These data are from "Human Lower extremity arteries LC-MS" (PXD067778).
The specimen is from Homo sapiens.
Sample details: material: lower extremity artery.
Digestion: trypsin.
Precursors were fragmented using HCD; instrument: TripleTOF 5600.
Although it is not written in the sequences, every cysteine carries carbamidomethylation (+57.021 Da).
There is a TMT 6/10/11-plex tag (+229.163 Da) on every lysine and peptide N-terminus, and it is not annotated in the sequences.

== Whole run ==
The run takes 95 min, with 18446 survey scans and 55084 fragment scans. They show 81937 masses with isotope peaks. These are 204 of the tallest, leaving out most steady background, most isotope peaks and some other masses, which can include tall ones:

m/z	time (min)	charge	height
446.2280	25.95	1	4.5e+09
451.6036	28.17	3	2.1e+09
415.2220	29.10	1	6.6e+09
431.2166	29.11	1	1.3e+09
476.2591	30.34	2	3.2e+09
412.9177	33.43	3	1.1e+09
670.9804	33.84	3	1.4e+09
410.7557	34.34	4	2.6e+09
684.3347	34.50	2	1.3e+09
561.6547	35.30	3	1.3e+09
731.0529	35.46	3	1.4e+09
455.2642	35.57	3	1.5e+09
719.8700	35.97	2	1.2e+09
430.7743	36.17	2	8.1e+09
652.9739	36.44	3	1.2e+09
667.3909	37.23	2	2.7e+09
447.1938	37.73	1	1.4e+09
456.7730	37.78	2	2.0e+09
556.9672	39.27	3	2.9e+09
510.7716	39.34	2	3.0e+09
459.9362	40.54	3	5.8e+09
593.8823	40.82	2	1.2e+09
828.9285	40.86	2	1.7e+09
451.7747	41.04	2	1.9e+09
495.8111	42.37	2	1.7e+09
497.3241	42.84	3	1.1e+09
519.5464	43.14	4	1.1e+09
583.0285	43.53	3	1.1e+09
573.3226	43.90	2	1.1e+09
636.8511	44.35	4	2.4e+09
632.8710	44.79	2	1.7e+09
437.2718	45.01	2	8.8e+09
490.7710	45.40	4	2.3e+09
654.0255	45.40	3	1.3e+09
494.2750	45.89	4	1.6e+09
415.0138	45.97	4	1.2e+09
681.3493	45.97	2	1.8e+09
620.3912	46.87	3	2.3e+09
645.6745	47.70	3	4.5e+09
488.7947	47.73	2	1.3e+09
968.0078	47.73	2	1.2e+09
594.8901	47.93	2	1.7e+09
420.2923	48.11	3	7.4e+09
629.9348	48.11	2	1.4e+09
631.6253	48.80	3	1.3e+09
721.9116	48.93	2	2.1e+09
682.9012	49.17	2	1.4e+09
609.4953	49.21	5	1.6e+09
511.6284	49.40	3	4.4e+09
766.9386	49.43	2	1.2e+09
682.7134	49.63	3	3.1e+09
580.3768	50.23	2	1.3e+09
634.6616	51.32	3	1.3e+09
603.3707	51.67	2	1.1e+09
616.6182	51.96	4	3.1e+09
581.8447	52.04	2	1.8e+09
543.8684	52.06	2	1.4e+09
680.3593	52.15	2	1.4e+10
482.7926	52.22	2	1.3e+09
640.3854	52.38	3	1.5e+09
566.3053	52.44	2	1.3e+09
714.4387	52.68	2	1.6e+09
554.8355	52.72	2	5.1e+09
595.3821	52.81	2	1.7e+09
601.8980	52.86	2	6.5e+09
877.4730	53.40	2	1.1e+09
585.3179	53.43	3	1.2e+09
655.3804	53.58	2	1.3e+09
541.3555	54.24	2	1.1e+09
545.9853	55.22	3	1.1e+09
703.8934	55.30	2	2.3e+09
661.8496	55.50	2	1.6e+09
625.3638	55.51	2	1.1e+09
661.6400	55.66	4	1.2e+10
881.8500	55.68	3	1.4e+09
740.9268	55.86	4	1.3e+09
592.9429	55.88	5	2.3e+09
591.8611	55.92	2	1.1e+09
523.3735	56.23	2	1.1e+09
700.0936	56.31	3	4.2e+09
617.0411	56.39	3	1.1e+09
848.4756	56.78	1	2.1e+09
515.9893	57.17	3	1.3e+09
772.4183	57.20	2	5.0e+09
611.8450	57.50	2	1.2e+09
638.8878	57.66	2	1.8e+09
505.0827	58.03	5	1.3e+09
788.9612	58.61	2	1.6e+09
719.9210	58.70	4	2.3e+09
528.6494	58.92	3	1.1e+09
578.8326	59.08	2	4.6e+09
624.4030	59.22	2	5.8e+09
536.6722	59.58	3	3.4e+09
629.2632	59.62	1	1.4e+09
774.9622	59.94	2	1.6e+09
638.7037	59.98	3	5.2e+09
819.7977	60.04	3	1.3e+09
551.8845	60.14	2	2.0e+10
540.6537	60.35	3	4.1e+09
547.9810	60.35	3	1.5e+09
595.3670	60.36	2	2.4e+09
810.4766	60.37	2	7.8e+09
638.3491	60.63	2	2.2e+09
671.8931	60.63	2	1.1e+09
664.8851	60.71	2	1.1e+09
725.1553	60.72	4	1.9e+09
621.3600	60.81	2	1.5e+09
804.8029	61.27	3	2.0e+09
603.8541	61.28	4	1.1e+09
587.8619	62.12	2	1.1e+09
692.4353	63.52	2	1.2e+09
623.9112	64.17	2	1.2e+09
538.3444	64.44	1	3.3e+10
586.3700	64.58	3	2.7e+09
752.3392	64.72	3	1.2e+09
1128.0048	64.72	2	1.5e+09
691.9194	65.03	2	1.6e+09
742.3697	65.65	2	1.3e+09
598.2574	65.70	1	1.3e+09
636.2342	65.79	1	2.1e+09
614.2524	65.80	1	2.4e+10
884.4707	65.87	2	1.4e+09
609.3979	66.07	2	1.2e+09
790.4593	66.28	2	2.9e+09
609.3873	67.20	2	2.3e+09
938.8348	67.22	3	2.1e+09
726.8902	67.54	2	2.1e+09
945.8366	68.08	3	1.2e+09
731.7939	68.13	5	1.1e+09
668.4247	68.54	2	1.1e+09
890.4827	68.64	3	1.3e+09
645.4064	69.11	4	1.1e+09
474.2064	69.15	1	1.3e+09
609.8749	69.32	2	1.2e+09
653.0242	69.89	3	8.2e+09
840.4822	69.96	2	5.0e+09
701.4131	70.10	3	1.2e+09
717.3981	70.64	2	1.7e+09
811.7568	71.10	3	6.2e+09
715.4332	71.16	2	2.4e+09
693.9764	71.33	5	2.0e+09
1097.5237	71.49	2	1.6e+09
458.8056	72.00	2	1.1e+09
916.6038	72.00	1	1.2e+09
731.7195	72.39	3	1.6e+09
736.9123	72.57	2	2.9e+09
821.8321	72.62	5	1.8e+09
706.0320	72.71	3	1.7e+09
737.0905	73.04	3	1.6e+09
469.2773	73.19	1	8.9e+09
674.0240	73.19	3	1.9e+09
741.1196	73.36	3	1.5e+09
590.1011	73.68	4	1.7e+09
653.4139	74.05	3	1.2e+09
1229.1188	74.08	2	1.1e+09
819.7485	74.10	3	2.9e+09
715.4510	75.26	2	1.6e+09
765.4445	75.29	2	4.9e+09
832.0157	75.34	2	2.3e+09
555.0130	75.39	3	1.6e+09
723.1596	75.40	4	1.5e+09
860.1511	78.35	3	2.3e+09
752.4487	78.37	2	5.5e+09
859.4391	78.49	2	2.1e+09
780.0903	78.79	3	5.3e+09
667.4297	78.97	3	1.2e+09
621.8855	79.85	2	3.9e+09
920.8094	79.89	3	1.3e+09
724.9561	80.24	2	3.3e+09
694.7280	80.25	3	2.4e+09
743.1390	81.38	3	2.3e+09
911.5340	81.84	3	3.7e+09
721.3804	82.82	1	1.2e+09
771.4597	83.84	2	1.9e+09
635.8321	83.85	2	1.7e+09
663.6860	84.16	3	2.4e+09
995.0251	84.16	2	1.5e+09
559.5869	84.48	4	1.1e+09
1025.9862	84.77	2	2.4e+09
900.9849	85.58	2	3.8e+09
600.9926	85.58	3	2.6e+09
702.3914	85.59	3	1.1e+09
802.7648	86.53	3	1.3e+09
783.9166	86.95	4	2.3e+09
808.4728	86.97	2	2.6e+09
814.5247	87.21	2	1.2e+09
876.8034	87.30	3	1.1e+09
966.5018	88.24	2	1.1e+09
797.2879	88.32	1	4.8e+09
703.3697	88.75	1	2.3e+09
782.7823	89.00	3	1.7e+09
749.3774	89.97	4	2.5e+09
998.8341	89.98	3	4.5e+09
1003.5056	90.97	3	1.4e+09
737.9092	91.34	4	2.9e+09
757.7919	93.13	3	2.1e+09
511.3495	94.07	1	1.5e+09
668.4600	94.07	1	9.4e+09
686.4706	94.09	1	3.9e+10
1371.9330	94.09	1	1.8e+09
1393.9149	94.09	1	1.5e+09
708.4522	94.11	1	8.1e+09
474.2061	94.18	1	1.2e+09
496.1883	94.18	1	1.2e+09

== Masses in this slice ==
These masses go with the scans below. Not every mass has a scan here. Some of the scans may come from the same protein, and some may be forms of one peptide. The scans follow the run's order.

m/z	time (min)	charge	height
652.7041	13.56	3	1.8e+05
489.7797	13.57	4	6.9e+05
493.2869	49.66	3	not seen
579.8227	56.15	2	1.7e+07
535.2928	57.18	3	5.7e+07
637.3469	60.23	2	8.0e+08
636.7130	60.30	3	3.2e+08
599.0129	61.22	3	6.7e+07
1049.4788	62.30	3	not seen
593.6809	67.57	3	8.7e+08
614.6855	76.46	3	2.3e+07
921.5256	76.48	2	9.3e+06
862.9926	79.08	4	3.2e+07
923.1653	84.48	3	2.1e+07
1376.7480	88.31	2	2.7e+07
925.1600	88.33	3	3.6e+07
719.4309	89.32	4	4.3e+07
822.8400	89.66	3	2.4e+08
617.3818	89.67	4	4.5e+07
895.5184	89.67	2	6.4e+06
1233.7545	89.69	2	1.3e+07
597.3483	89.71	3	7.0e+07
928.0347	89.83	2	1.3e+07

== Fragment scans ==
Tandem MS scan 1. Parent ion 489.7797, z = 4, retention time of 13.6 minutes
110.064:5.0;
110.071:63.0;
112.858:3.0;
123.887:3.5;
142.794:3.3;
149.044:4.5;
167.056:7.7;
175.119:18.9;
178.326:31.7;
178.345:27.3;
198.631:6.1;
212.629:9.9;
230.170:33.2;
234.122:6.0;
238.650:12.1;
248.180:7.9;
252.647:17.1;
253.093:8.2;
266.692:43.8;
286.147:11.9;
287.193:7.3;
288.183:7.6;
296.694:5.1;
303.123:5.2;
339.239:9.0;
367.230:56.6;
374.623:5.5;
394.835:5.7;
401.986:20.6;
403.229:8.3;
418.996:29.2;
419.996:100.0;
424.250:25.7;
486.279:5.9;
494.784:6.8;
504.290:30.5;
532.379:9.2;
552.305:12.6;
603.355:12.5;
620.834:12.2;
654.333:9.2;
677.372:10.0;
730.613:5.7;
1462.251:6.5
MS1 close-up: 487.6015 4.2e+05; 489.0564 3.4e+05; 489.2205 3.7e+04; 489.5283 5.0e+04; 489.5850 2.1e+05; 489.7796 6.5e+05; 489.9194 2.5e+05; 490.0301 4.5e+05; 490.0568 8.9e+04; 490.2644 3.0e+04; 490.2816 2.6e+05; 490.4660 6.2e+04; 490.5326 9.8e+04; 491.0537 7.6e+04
Ion assignments: y1 175.119 | y2 532.379 | y2^2 266.692 | y6^2 494.784 | y7^2 552.305 | y8^2 620.834 | y9^2 677.372 | b1 367.230 | b2 504.290 | b2^2 252.647 | b3 603.355 | b2-18 486.279 | a1 339.239 | int HD 253.093 | H immonium 110.071 | whole tag 230.170
Shortlist:
* HHVLHDQNVDKR (confident)

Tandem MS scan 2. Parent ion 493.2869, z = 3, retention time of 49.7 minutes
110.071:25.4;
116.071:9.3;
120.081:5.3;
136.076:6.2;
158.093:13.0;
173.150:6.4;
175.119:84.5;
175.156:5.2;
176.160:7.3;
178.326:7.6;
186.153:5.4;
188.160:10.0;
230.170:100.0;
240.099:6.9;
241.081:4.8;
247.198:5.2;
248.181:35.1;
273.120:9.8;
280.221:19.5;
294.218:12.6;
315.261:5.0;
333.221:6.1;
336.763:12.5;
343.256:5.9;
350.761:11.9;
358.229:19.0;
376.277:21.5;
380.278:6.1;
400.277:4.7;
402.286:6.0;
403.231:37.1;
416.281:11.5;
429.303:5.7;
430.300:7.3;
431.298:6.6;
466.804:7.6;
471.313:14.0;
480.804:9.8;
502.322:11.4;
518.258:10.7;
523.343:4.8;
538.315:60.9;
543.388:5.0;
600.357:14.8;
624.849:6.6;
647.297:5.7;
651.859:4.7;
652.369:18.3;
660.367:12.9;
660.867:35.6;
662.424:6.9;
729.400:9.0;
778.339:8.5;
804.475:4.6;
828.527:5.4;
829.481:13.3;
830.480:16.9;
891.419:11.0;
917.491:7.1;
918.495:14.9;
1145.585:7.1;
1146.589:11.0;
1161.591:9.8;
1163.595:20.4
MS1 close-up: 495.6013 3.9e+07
Ion assignments: y1 175.119 | y3 403.231 | y4 518.258 | y5 647.297 | y7 891.419 | b1^2 294.218 | b3^2 416.281 | b4^2 480.804 | b5^2 538.315 | b7^2 652.369 | y1-17 158.093 | whole tag 230.170
Shortlist:
* KR(cit)SEDDLR (likely)
* KR(cit)SEDLDR (unlikely)
The peaks leave doubt about the order of one residue pair.

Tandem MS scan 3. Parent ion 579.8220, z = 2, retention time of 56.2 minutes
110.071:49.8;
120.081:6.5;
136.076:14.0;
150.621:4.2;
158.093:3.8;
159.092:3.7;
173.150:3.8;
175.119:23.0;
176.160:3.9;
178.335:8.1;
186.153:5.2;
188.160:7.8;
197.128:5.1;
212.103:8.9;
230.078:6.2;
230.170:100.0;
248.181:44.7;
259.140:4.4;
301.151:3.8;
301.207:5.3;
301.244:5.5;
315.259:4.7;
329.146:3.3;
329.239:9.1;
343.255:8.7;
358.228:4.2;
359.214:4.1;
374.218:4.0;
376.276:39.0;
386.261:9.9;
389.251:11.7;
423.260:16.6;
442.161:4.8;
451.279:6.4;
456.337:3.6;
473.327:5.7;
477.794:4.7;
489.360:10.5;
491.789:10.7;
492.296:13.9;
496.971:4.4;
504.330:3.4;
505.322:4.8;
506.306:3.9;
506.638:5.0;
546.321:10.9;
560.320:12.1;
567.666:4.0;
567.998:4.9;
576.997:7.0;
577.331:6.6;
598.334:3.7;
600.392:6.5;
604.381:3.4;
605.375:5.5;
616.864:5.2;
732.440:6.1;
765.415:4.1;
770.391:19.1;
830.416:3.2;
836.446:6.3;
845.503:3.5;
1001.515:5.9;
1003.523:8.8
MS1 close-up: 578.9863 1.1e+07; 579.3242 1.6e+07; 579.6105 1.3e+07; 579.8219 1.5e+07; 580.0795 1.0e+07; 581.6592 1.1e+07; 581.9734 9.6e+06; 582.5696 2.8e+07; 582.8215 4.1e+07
Ion assignments: y1 175.119 | y3 389.251 | b1 329.239 | b4 770.391 | y1-17 158.093 | y2-17 259.140 | a1 301.244 | Y immonium 136.076 | whole tag 230.170
Shortlist:
* VYYDLTR (unlikely)

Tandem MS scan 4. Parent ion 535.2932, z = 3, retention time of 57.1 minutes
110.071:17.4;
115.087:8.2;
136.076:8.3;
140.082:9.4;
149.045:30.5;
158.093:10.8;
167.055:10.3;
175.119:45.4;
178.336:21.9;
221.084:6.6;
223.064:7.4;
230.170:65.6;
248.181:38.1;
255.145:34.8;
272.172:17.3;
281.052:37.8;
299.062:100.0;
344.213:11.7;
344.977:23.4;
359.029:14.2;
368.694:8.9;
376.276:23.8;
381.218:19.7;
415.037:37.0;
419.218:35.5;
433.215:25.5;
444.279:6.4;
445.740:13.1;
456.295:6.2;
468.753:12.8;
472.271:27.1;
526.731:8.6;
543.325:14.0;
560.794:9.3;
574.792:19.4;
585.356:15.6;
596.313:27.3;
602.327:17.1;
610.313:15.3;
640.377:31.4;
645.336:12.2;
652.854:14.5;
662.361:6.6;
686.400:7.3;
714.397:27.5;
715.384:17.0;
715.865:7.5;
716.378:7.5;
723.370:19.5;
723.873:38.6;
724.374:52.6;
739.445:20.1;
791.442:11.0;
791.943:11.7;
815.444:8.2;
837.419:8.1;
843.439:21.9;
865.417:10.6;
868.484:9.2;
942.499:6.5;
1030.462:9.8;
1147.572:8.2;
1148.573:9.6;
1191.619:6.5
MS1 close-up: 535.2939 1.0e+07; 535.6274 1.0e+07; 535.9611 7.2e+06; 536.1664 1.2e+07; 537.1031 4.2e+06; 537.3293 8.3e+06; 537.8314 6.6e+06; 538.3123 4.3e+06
Ion assignments: -
Shortlist: no peptide assigned

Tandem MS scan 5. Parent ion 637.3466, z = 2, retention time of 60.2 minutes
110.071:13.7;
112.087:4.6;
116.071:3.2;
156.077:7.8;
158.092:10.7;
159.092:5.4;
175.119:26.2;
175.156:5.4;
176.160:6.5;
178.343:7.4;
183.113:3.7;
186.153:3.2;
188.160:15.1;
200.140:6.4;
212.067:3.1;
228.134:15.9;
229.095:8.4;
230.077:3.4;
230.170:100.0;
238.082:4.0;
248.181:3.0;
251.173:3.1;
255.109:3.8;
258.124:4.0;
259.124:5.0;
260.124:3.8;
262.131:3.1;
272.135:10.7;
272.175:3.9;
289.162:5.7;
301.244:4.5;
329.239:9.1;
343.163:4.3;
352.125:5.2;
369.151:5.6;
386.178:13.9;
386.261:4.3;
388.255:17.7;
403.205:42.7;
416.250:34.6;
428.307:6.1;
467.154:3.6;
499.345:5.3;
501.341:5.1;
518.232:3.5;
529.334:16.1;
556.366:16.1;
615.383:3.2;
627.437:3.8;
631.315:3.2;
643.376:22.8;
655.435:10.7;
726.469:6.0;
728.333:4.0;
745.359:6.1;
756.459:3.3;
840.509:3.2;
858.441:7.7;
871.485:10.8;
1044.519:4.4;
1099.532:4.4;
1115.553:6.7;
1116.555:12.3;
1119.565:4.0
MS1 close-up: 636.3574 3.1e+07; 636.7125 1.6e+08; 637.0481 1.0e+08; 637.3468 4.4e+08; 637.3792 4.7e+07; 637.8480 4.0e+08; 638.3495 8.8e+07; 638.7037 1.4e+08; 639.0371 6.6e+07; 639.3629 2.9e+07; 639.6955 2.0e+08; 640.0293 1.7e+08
Ion assignments: y1 175.119 | y2 289.162 | y3 403.205 | y4 518.232 | y5 631.315 | y6 745.359 | y7 858.441 | b1 416.250 | b2 529.334 | b3 643.376 | b4 756.459 | b5 871.485 | y1-17 158.092 | y2-17 272.135 | y3-17 386.178 | y6-17 728.333 | a1 388.255 | a2 501.341 | a3 615.383 | int IN-28 200.140 | int IN 228.134 | int NN 229.095 | int DN 230.077 | int NLD 343.163 | R-17 immonium 112.087 | W immonium 159.092 | whole tag 230.170
Shortlist:
* WINLDNNR (confident)

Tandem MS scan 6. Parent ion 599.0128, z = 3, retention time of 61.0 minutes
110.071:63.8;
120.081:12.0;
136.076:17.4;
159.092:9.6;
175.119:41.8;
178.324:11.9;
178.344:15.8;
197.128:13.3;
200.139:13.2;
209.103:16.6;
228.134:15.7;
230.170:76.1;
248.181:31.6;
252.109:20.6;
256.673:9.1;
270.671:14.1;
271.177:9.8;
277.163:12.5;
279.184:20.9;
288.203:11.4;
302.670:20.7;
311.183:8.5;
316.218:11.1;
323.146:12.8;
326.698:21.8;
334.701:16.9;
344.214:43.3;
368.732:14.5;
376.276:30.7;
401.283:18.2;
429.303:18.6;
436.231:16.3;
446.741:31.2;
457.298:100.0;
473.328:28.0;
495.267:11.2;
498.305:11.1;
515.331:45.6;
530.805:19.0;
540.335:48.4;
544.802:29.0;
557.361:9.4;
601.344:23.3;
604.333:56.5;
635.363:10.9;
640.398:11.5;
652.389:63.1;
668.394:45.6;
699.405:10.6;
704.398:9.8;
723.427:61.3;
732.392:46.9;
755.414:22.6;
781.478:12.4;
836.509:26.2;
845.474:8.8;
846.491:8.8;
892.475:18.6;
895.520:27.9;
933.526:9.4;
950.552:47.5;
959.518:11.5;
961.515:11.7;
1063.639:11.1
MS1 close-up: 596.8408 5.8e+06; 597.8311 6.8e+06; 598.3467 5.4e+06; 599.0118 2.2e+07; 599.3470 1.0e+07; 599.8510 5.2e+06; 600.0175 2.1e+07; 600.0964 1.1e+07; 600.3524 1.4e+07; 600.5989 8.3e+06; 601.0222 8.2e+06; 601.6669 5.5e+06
Ion assignments: y1 175.119 | y2 288.203 | y3 401.283 | y4 515.331 | y5 652.389 | y5^2 326.698 | y6 723.427 | y7 836.509 | y8 950.552 | y9 1063.639 | b1 344.214 | b2 457.298 | b3 604.333 | b4 732.392 | b5 845.474 | b6 959.518 | y2-17 271.177 | y4-17 498.305 | y5-17 635.363 | y8-17 933.526 | b3-64 540.335 | b4-64 668.394 | b5-64 781.478 | b6-64 895.520 | a1 316.218 | a2 429.303 | a4 704.398 | int LN-28 200.139 | int AH 209.103 | int LN 228.134 | int HN 252.109 | int AHN 323.146 | int NLAH 436.231 | H immonium 110.071 | whole tag 230.170
Shortlist:
* NLM(ox)QLNLAHNILR (confident)

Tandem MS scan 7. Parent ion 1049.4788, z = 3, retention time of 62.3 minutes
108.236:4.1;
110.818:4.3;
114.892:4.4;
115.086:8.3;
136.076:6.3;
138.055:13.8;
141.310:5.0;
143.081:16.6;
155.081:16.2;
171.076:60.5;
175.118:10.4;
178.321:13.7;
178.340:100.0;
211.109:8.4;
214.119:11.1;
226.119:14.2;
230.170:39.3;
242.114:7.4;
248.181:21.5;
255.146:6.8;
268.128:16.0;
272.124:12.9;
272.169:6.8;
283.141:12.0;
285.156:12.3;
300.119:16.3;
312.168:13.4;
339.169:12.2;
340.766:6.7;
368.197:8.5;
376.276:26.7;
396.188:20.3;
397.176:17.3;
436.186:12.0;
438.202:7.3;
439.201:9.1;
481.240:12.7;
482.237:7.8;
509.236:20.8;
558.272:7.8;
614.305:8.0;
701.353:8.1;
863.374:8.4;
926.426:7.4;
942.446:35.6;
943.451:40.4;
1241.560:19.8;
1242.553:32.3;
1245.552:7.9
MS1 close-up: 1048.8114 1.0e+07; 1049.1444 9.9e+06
Ion assignments: -
Shortlist: no peptide assigned

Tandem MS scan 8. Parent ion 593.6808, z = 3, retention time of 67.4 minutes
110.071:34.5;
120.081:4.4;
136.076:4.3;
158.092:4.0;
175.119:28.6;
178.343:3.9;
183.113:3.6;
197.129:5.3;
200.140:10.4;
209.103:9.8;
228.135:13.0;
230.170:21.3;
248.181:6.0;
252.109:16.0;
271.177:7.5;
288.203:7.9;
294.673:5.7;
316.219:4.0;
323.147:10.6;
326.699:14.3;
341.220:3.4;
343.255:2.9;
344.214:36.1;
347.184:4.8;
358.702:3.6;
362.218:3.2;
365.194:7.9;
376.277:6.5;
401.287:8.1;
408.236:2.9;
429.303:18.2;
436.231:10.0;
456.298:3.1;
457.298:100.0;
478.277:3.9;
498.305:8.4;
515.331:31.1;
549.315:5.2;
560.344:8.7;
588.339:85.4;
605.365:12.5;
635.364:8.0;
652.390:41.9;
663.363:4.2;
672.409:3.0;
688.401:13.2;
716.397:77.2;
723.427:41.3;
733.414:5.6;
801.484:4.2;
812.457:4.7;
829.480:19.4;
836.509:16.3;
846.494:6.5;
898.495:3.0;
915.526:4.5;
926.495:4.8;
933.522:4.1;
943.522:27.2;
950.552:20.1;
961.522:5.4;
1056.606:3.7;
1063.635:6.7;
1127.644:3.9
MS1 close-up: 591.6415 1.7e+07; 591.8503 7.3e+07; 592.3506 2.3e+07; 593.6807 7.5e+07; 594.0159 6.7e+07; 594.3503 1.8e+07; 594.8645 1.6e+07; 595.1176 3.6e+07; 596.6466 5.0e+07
Relative to scan 6, the neutral mass is about 16.00 Da lighter. The peaks in common include that scan's y3, y4, y5, y5^2, y6, y7, y8 and y9. Shifted by that mass: that scan's b3 to 588.339, b4 to 716.397, b5 to 829.480, b6 to 943.522.
Ion assignments: y1 175.119 | y2 288.203 | y3 401.287 | y4 515.331 | y5 652.390 | y5^2 326.699 | y6 723.427 | y6^2 362.218 | y7 836.509 | y8 950.552 | y9 1063.635 | b1 344.214 | b2 457.298 | b3 588.339 | b4 716.397 | b5 829.480 | b6 943.522 | b7 1056.606 | b8 1127.644 | y1-17 158.092 | y2-17 271.177 | y4-17 498.305 | y5-17 635.364 | y8-17 933.522 | b5-17 812.457 | b6-17 926.495 | a1 316.219 | a2 429.303 | a3 560.344 | a4 688.401 | a5 801.484 | a6 915.526 | int LN-28 200.140 | int AH 209.103 | int LN 228.135 | int HN 252.109 | int AHN 323.147 | int LNL 341.220 | int HNI 365.194 | int NLAH 436.231 | int HNIL 478.277 | H immonium 110.071 | whole tag 230.170
Shortlist:
* NLMQLNLAHNILR (confident)

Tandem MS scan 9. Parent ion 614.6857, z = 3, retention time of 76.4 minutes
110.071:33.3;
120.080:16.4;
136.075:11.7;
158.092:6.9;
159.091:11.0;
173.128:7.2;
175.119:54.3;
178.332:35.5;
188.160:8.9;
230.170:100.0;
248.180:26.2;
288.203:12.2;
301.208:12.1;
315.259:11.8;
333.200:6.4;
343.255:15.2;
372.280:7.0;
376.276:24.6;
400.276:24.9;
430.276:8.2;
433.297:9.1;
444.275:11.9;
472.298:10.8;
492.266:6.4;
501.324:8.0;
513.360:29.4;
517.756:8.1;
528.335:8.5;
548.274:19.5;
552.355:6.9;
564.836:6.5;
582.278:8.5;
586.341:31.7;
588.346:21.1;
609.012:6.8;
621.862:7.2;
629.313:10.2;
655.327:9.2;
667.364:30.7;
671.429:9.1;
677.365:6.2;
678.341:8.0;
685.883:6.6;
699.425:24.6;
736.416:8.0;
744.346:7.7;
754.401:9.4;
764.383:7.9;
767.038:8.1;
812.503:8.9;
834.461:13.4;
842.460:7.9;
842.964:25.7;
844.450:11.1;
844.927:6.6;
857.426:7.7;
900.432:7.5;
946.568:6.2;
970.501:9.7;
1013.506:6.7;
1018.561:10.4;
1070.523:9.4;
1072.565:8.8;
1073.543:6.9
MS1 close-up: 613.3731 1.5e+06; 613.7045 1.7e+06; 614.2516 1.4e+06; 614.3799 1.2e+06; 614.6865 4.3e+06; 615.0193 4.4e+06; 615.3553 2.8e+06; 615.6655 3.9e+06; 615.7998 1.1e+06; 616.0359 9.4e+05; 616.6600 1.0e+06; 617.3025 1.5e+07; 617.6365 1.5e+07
Ion assignments: y1 175.119 | y5 667.364 | y11^2 685.883 | b1 343.255 | b2 472.298 | b3 586.341 | b4 699.425 | b5 812.503 | y1-17 158.092 | y7-17 900.432 | y8-17 1013.506 | y11-17^2 677.365 | a1 315.259 | a4 671.429 | p-17^3 609.012 | H immonium 110.071 | whole tag 230.170
Shortlist:
* LENLLLLDLQHNR plus a sodium ion in place of a proton (+21.982 Da), site not determined (probable)

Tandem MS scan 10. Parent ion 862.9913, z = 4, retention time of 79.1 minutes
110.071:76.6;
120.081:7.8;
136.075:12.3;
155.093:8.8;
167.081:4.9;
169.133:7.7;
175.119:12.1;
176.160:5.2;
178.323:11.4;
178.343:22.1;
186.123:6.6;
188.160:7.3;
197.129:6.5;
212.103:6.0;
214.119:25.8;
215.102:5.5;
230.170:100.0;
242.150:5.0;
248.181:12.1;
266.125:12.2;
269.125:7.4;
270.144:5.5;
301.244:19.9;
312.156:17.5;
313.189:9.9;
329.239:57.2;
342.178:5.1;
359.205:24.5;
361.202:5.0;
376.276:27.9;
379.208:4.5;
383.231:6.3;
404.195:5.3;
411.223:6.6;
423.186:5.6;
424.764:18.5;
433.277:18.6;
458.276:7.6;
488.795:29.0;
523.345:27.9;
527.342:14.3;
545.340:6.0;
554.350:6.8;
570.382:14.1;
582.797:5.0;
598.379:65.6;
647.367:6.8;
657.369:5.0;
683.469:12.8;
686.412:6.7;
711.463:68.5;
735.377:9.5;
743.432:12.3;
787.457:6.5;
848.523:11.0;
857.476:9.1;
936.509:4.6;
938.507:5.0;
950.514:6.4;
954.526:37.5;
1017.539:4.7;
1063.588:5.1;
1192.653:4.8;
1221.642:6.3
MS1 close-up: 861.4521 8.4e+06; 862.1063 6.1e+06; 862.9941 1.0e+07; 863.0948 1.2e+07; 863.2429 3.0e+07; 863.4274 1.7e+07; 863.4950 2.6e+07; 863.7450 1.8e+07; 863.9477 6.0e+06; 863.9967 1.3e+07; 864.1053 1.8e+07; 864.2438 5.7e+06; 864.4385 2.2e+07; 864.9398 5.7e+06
Ion assignments: y1 376.276 | y2 523.345 | y3 686.412 | y4 743.432 | y5 857.476 | y6 954.526 | b1 329.239 | b3 527.342 | b4 598.379 | b5 711.463 | b6 848.523 | b6^2 424.764 | b7^2 488.795 | b8^2 545.340 | a1 301.244 | a4 570.382 | a5 683.469 | int PN 212.103 | int QL 242.150 | int HQ 266.125 | int PNG 269.125 | int PTA 270.144 | int IHQ 379.208 | int PTAI 383.231 | H immonium 110.071 | F immonium 120.081 | Y immonium 136.075 | whole tag 230.170
Shortlist:
* VPTAIHQLYLDSNKIETIPNGYFK (confident)

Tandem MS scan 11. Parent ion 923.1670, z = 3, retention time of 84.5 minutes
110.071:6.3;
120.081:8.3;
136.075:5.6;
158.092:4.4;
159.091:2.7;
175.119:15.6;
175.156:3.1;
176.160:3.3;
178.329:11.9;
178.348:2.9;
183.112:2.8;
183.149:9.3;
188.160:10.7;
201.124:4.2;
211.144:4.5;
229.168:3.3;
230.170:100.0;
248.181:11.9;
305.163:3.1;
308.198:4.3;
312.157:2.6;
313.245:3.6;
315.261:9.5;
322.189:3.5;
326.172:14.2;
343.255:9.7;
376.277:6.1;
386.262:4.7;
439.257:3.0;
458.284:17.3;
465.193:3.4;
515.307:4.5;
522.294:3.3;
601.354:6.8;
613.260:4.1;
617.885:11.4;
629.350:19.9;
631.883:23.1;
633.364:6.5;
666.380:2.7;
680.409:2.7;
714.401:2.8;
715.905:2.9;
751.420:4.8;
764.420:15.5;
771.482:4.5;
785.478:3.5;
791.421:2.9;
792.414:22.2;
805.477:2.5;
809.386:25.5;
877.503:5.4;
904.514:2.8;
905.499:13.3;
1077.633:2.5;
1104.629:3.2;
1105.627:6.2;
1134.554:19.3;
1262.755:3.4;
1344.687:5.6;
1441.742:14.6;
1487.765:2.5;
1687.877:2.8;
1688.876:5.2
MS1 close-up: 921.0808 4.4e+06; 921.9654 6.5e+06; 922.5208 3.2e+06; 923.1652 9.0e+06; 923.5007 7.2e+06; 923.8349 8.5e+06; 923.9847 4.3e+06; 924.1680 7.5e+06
Ion assignments: y1 175.119 | y2 322.189 | y4 613.260 | b1 343.255 | b2 458.284 | b3 515.307 | b4 629.350 | b5 792.414 | b6 905.499 | b7 1262.755 | b7^2 631.883 | b8^2 680.409 | b10^2 785.478 | y1-17 158.092 | y2-17 305.163 | y3-17 465.193 | y6-64 809.386 | y9-64 1134.554 | y11-64 1344.687 | y12-64 1441.742 | a1 315.261 | a4 601.354 | a5 764.420 | a6 877.503 | int PPI 308.198 | int PLD 326.172 | int IPLD 439.257 | int PPIPLD 633.364 | F immonium 120.081 | Y immonium 136.075 | whole tag 230.170
Shortlist:
* LDGNYLKPPIPLDLM(ox)MCFR (probable)

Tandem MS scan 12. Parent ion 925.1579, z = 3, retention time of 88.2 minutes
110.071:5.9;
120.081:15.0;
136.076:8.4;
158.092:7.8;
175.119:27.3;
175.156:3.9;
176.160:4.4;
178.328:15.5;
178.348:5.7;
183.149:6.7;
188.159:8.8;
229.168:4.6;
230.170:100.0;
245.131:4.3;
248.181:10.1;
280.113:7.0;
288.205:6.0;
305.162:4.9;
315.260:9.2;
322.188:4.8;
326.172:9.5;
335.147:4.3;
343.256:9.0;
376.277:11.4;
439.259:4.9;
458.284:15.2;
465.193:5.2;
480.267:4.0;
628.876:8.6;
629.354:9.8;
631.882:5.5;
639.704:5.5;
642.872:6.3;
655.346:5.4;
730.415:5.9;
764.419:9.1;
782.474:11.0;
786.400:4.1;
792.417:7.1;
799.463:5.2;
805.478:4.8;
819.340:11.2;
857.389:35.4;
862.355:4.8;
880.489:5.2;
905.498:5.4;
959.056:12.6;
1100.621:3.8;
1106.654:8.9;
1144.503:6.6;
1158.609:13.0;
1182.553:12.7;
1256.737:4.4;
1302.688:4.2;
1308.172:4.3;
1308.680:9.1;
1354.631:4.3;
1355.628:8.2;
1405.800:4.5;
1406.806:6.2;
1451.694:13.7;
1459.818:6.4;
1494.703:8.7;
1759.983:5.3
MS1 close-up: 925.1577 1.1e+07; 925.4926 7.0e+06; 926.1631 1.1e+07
Against scan 11, the neutral mass is about 5.97 Da heavier. Recurring here: scan 11's b1, b2, b4, b5, b6, b7^2, y1 and y2.
Ion assignments: y1 175.119 | y2 322.188 | y6 857.389 | y17^2 1158.609 | b1 343.256 | b2 458.284 | b4 629.354 | b5 792.417 | b6 905.498 | b7^2 631.882 | b13^2 959.056 | y1-17 158.092 | y2-17 305.162 | y3-17 465.193 | y12-17 1494.703 | a1 315.260 | a5 764.419 | int PPIPLD(na) 655.346 | F immonium 120.081 | Y immonium 136.076 | whole tag 230.170
Shortlist:
* LDGNYLKPPIPLDLMMCFR with a sodium ion in place of a proton (+21.982 Da); the site is not settled (probable)

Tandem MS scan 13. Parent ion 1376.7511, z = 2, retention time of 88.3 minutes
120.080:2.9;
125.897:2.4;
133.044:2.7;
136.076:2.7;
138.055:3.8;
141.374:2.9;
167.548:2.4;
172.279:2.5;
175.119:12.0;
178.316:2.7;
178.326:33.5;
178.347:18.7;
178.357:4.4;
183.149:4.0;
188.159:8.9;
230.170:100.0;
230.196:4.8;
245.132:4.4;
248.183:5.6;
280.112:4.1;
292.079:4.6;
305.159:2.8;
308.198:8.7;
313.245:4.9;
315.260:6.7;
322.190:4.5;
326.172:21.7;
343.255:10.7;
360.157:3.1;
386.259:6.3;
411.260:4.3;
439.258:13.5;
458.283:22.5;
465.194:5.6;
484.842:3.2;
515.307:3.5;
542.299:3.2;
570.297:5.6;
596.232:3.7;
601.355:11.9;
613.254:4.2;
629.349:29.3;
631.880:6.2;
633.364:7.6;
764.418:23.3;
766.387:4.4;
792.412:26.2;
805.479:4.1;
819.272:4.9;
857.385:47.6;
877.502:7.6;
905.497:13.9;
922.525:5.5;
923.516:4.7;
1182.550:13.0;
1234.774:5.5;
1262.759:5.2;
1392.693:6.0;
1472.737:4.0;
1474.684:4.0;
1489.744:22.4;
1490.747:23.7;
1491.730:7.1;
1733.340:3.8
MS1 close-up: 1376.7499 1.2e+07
Ion assignments: y1 175.119 | y2 322.190 | y4 613.254 | y6 857.385 | y9 1182.550 | y11 1392.693 | y12 1489.744 | b1 343.255 | b2 458.283 | b3 515.307 | b4 629.349 | b5 792.412 | b6 905.497 | b7 1262.759 | y2-17 305.159 | y3-17 465.194 | y4-17 596.232 | a1 315.260 | a4 601.355 | a5 764.418 | a6 877.502 | int PPI 308.198 | int PLD 326.172 | int IPLD 439.258 | int PLDLM 570.297 | int PPIPLD 633.364 | F immonium 120.080 | C(cam) immonium 133.044 | Y immonium 136.076 | whole tag 230.170 | y12 13C 1490.747
Shortlist:
* LDGNYLKPPIPLDLMMCFR as its M+1 isotope (confident)

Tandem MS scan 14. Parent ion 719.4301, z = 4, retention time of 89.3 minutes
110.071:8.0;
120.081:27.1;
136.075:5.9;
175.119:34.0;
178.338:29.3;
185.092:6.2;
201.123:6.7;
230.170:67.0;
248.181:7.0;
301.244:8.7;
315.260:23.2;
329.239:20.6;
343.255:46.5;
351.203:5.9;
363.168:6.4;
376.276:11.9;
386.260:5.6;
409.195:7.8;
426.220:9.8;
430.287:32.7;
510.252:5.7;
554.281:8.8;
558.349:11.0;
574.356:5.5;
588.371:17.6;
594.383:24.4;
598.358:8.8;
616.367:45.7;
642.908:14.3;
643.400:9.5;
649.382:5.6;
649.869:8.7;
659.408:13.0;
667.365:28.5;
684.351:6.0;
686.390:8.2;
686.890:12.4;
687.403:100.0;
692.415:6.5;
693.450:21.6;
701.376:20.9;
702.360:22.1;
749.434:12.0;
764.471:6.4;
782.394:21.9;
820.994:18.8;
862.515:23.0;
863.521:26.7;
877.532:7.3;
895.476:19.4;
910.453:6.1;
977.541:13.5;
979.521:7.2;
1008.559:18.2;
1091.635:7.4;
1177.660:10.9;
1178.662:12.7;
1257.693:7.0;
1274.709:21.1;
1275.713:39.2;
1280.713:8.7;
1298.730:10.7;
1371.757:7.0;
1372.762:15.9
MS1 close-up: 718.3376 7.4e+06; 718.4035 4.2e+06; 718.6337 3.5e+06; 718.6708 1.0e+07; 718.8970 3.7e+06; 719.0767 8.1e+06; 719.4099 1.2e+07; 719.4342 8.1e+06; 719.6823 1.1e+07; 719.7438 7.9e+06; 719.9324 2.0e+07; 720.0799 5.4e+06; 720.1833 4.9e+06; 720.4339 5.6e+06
Compared with scan 9, this peptide measures about 1032.66 Da heavier. Shared peaks include scan 9's b1, y1 and y5.
Ion assignments: y1 175.119 | y3 426.220 | y4 554.281 | y5 667.365 | y6 782.394 | y7 895.476 | y8 1008.559 | y16^2 1091.635 | b1 343.255 | b4 594.383 | b5 693.450 | b8^2 642.908 | b11^2 820.994 | b12^2 877.532 | y3-17 409.195 | a1 315.260 | int PPGV 351.203 | H immonium 110.071 | F immonium 120.081 | whole tag 230.170
Shortlist:
* IPPGVFSKLENLLLLDLQHNR (confident)
Likely also present: VTWAPPPSIDLTNFLVR, charge 3, m/z 719.08; its peaks: b2 430.287 | b3 616.367 | b4 687.403 | y6 749.434 | y7 862.515 | y8 977.541 | y10 1177.660 | y11 1274.709 | y12 1371.757

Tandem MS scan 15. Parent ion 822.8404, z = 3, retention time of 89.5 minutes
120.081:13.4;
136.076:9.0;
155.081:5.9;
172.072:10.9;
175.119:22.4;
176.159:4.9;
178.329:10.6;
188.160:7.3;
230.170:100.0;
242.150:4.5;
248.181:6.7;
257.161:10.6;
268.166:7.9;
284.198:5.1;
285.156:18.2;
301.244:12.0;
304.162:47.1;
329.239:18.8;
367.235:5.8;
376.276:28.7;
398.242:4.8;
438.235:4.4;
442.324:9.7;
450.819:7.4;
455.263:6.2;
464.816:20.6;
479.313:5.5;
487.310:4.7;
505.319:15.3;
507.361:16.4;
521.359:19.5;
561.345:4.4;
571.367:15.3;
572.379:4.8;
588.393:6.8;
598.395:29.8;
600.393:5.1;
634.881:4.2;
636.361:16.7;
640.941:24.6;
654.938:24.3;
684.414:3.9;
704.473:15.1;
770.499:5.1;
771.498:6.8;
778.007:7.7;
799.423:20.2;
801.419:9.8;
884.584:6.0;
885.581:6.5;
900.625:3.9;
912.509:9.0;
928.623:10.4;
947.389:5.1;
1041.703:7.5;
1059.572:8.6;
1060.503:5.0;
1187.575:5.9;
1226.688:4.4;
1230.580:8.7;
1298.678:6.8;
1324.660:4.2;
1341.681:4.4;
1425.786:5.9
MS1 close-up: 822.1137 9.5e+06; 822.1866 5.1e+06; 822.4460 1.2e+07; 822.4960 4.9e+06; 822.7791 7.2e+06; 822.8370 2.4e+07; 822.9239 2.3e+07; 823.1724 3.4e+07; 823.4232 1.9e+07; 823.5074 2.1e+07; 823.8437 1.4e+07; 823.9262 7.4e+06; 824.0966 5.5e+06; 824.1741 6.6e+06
Ion assignments: y1 376.276 | y2 505.319 | y3 636.361 | y4 799.423 | y5 912.509 | y6 1059.572 | b1 329.239 | b2 442.324 | b3 571.367 | b4 928.623 | b4^2 464.816 | b5 1041.703 | b5^2 521.359 | b7^2 598.395 | b8^2 654.938 | b9^2 704.473 | b10^2 778.007 | y2-18 487.310 | a1 301.244 | a4 900.625 | int PG 155.081 | int LPG 268.166 | int PGLV 367.235 | int LEK 600.393 | F immonium 120.081 | Y immonium 136.076 | whole tag 230.170
Shortlist:
* VLEKLPGLVFLYMEK (confident)

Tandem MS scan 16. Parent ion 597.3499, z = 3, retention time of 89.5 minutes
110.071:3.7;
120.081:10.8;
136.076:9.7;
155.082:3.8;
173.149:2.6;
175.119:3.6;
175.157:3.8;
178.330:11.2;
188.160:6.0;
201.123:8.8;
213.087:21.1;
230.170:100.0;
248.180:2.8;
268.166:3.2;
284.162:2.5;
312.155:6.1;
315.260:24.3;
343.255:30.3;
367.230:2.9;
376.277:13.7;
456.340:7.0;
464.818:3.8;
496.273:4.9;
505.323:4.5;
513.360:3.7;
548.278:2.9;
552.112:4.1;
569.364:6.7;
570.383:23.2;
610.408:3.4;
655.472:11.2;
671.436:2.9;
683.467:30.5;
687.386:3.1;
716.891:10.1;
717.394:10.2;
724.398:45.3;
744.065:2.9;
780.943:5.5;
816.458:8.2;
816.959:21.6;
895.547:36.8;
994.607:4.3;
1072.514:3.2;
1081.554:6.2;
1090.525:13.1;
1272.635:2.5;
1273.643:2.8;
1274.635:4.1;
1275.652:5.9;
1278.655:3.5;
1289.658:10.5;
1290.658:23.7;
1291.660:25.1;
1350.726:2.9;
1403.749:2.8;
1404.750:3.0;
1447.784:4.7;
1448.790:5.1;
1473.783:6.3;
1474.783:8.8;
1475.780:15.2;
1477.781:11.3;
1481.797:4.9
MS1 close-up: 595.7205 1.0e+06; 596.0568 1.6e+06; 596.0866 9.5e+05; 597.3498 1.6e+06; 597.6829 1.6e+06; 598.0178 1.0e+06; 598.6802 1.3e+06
Ion assignments: y1 376.277 | y6 1081.554 | y9 1350.726 | y10 1447.784 | y10^2 724.398 | b1 343.255 | b4 610.408 | a1 315.260 | int PGL 268.166 | F immonium 120.081 | Y immonium 136.076 | whole tag 230.170 | y10 13C 1448.790
Shortlist:
* LPGLVFLYMEK + a sodium ion in place of a proton (+21.982 Da) (site open) (probable)

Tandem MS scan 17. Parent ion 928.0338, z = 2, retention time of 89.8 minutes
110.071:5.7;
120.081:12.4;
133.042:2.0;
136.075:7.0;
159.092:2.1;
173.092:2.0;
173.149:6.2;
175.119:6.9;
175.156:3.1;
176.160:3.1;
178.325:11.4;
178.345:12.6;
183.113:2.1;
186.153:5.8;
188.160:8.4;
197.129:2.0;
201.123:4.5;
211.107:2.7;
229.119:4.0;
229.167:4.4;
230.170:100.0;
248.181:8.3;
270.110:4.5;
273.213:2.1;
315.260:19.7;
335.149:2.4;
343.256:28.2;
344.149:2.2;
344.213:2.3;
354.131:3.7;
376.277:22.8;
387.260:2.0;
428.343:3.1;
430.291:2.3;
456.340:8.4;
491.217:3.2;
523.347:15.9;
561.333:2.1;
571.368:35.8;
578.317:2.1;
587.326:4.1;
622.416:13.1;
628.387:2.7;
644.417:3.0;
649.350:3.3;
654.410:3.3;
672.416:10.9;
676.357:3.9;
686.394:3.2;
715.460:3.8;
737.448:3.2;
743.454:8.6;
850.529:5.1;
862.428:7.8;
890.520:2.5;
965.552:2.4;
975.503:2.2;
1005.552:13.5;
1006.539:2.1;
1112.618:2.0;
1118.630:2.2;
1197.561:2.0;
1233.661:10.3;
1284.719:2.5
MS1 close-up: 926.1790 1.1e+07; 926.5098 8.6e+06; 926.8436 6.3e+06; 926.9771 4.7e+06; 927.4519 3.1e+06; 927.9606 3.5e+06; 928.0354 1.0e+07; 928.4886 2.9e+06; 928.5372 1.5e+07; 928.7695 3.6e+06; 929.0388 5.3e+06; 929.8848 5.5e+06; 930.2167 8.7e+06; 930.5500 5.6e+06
Ion assignments: y1 376.277 | y2 523.347 | y3 622.416 | y4 737.448 | y5 850.529 | y6 965.552 | y7 1112.618 | y9 1284.719 | b1 343.256 | b2 456.340 | b3 571.368 | b4 672.416 | b5 743.454 | b6 890.520 | b7 1005.552 | b8 1118.630 | b9 1233.661 | b4-18 654.410 | a1 315.260 | a2 428.343 | a4 644.417 | a5 715.460 | int TA 173.092 | int LD-28 201.123 | int LD 229.119 | int DLD 344.149 | int FDLD 491.217 | F immonium 120.081 | whole tag 230.170
Shortlist:
* LLDTAFDLDVFK (confident)

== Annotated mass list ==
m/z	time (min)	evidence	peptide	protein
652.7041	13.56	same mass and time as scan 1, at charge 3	HHVLHDQNVDKR	OGDH
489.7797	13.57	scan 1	HHVLHDQNVDKR	OGDH
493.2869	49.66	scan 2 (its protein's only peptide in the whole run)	KR(cit)SEDDLR (uncertain)	DSP, if the peptide is right (rests on one peptide)
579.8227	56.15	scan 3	VYYDLTR (only a guess)	OGDH, if the peptide is right
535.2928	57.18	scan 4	unknown	-
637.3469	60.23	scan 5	WINLDNNR	PRELP
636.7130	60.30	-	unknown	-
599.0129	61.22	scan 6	NLM(ox)QLNLAHNILR	PRELP
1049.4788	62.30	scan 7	unknown	-
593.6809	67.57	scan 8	NLMQLNLAHNILR	PRELP
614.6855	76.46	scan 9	LENLLLLDLQHNR with a sodium ion in place of a proton (+21.982 Da); the site is not settled	PRELP
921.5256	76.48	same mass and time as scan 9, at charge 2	LENLLLLDLQHNR with a sodium ion in place of a proton (+21.982 Da) (unlocalised)	PRELP
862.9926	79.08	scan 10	VPTAIHQLYLDSNKIETIPNGYFK	PRELP
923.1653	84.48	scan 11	LDGNYLKPPIPLDLM(ox)MCFR	PRELP
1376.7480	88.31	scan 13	LDGNYLKPPIPLDLMMCFR as its M+1 isotope	PRELP
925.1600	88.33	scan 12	LDGNYLKPPIPLDLMMCFR and a sodium ion in place of a proton (+21.982 Da), position not fixed by the fragments	PRELP
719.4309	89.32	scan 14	IPPGVFSKLENLLLLDLQHNR	PRELP
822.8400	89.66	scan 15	VLEKLPGLVFLYMEK	PRELP
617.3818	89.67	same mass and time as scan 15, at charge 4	VLEKLPGLVFLYMEK	PRELP
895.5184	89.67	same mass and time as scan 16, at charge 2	LPGLVFLYMEK and a sodium ion in place of a proton (+21.982 Da), position not fixed by the fragments	PRELP
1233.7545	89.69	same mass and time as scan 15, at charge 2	VLEKLPGLVFLYMEK	PRELP
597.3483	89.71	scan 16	LPGLVFLYMEK, carrying a sodium ion in place of a proton (+21.982 Da) at an undetermined site	PRELP
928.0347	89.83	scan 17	LLDTAFDLDVFK	OGDH

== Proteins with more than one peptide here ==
- Scans 1 and 17: 2 peptides of 2-oxoglutarate dehydrogenase complex component E1 (OGDH, Q02218). These scans cover residues 687-698 and 1009-1020 of its 1023 residues. Scan 3 may belong here too.
- Scans 5, 6, 8, 9, 10, 11, 12, 13, 14, 15 and 16: 8 peptides of Prolargin (PRELP, P51888). These scans cover residues 130-137, 145-159, 186-206, 222-234, 240-263 and 357-375 of its 382 residues.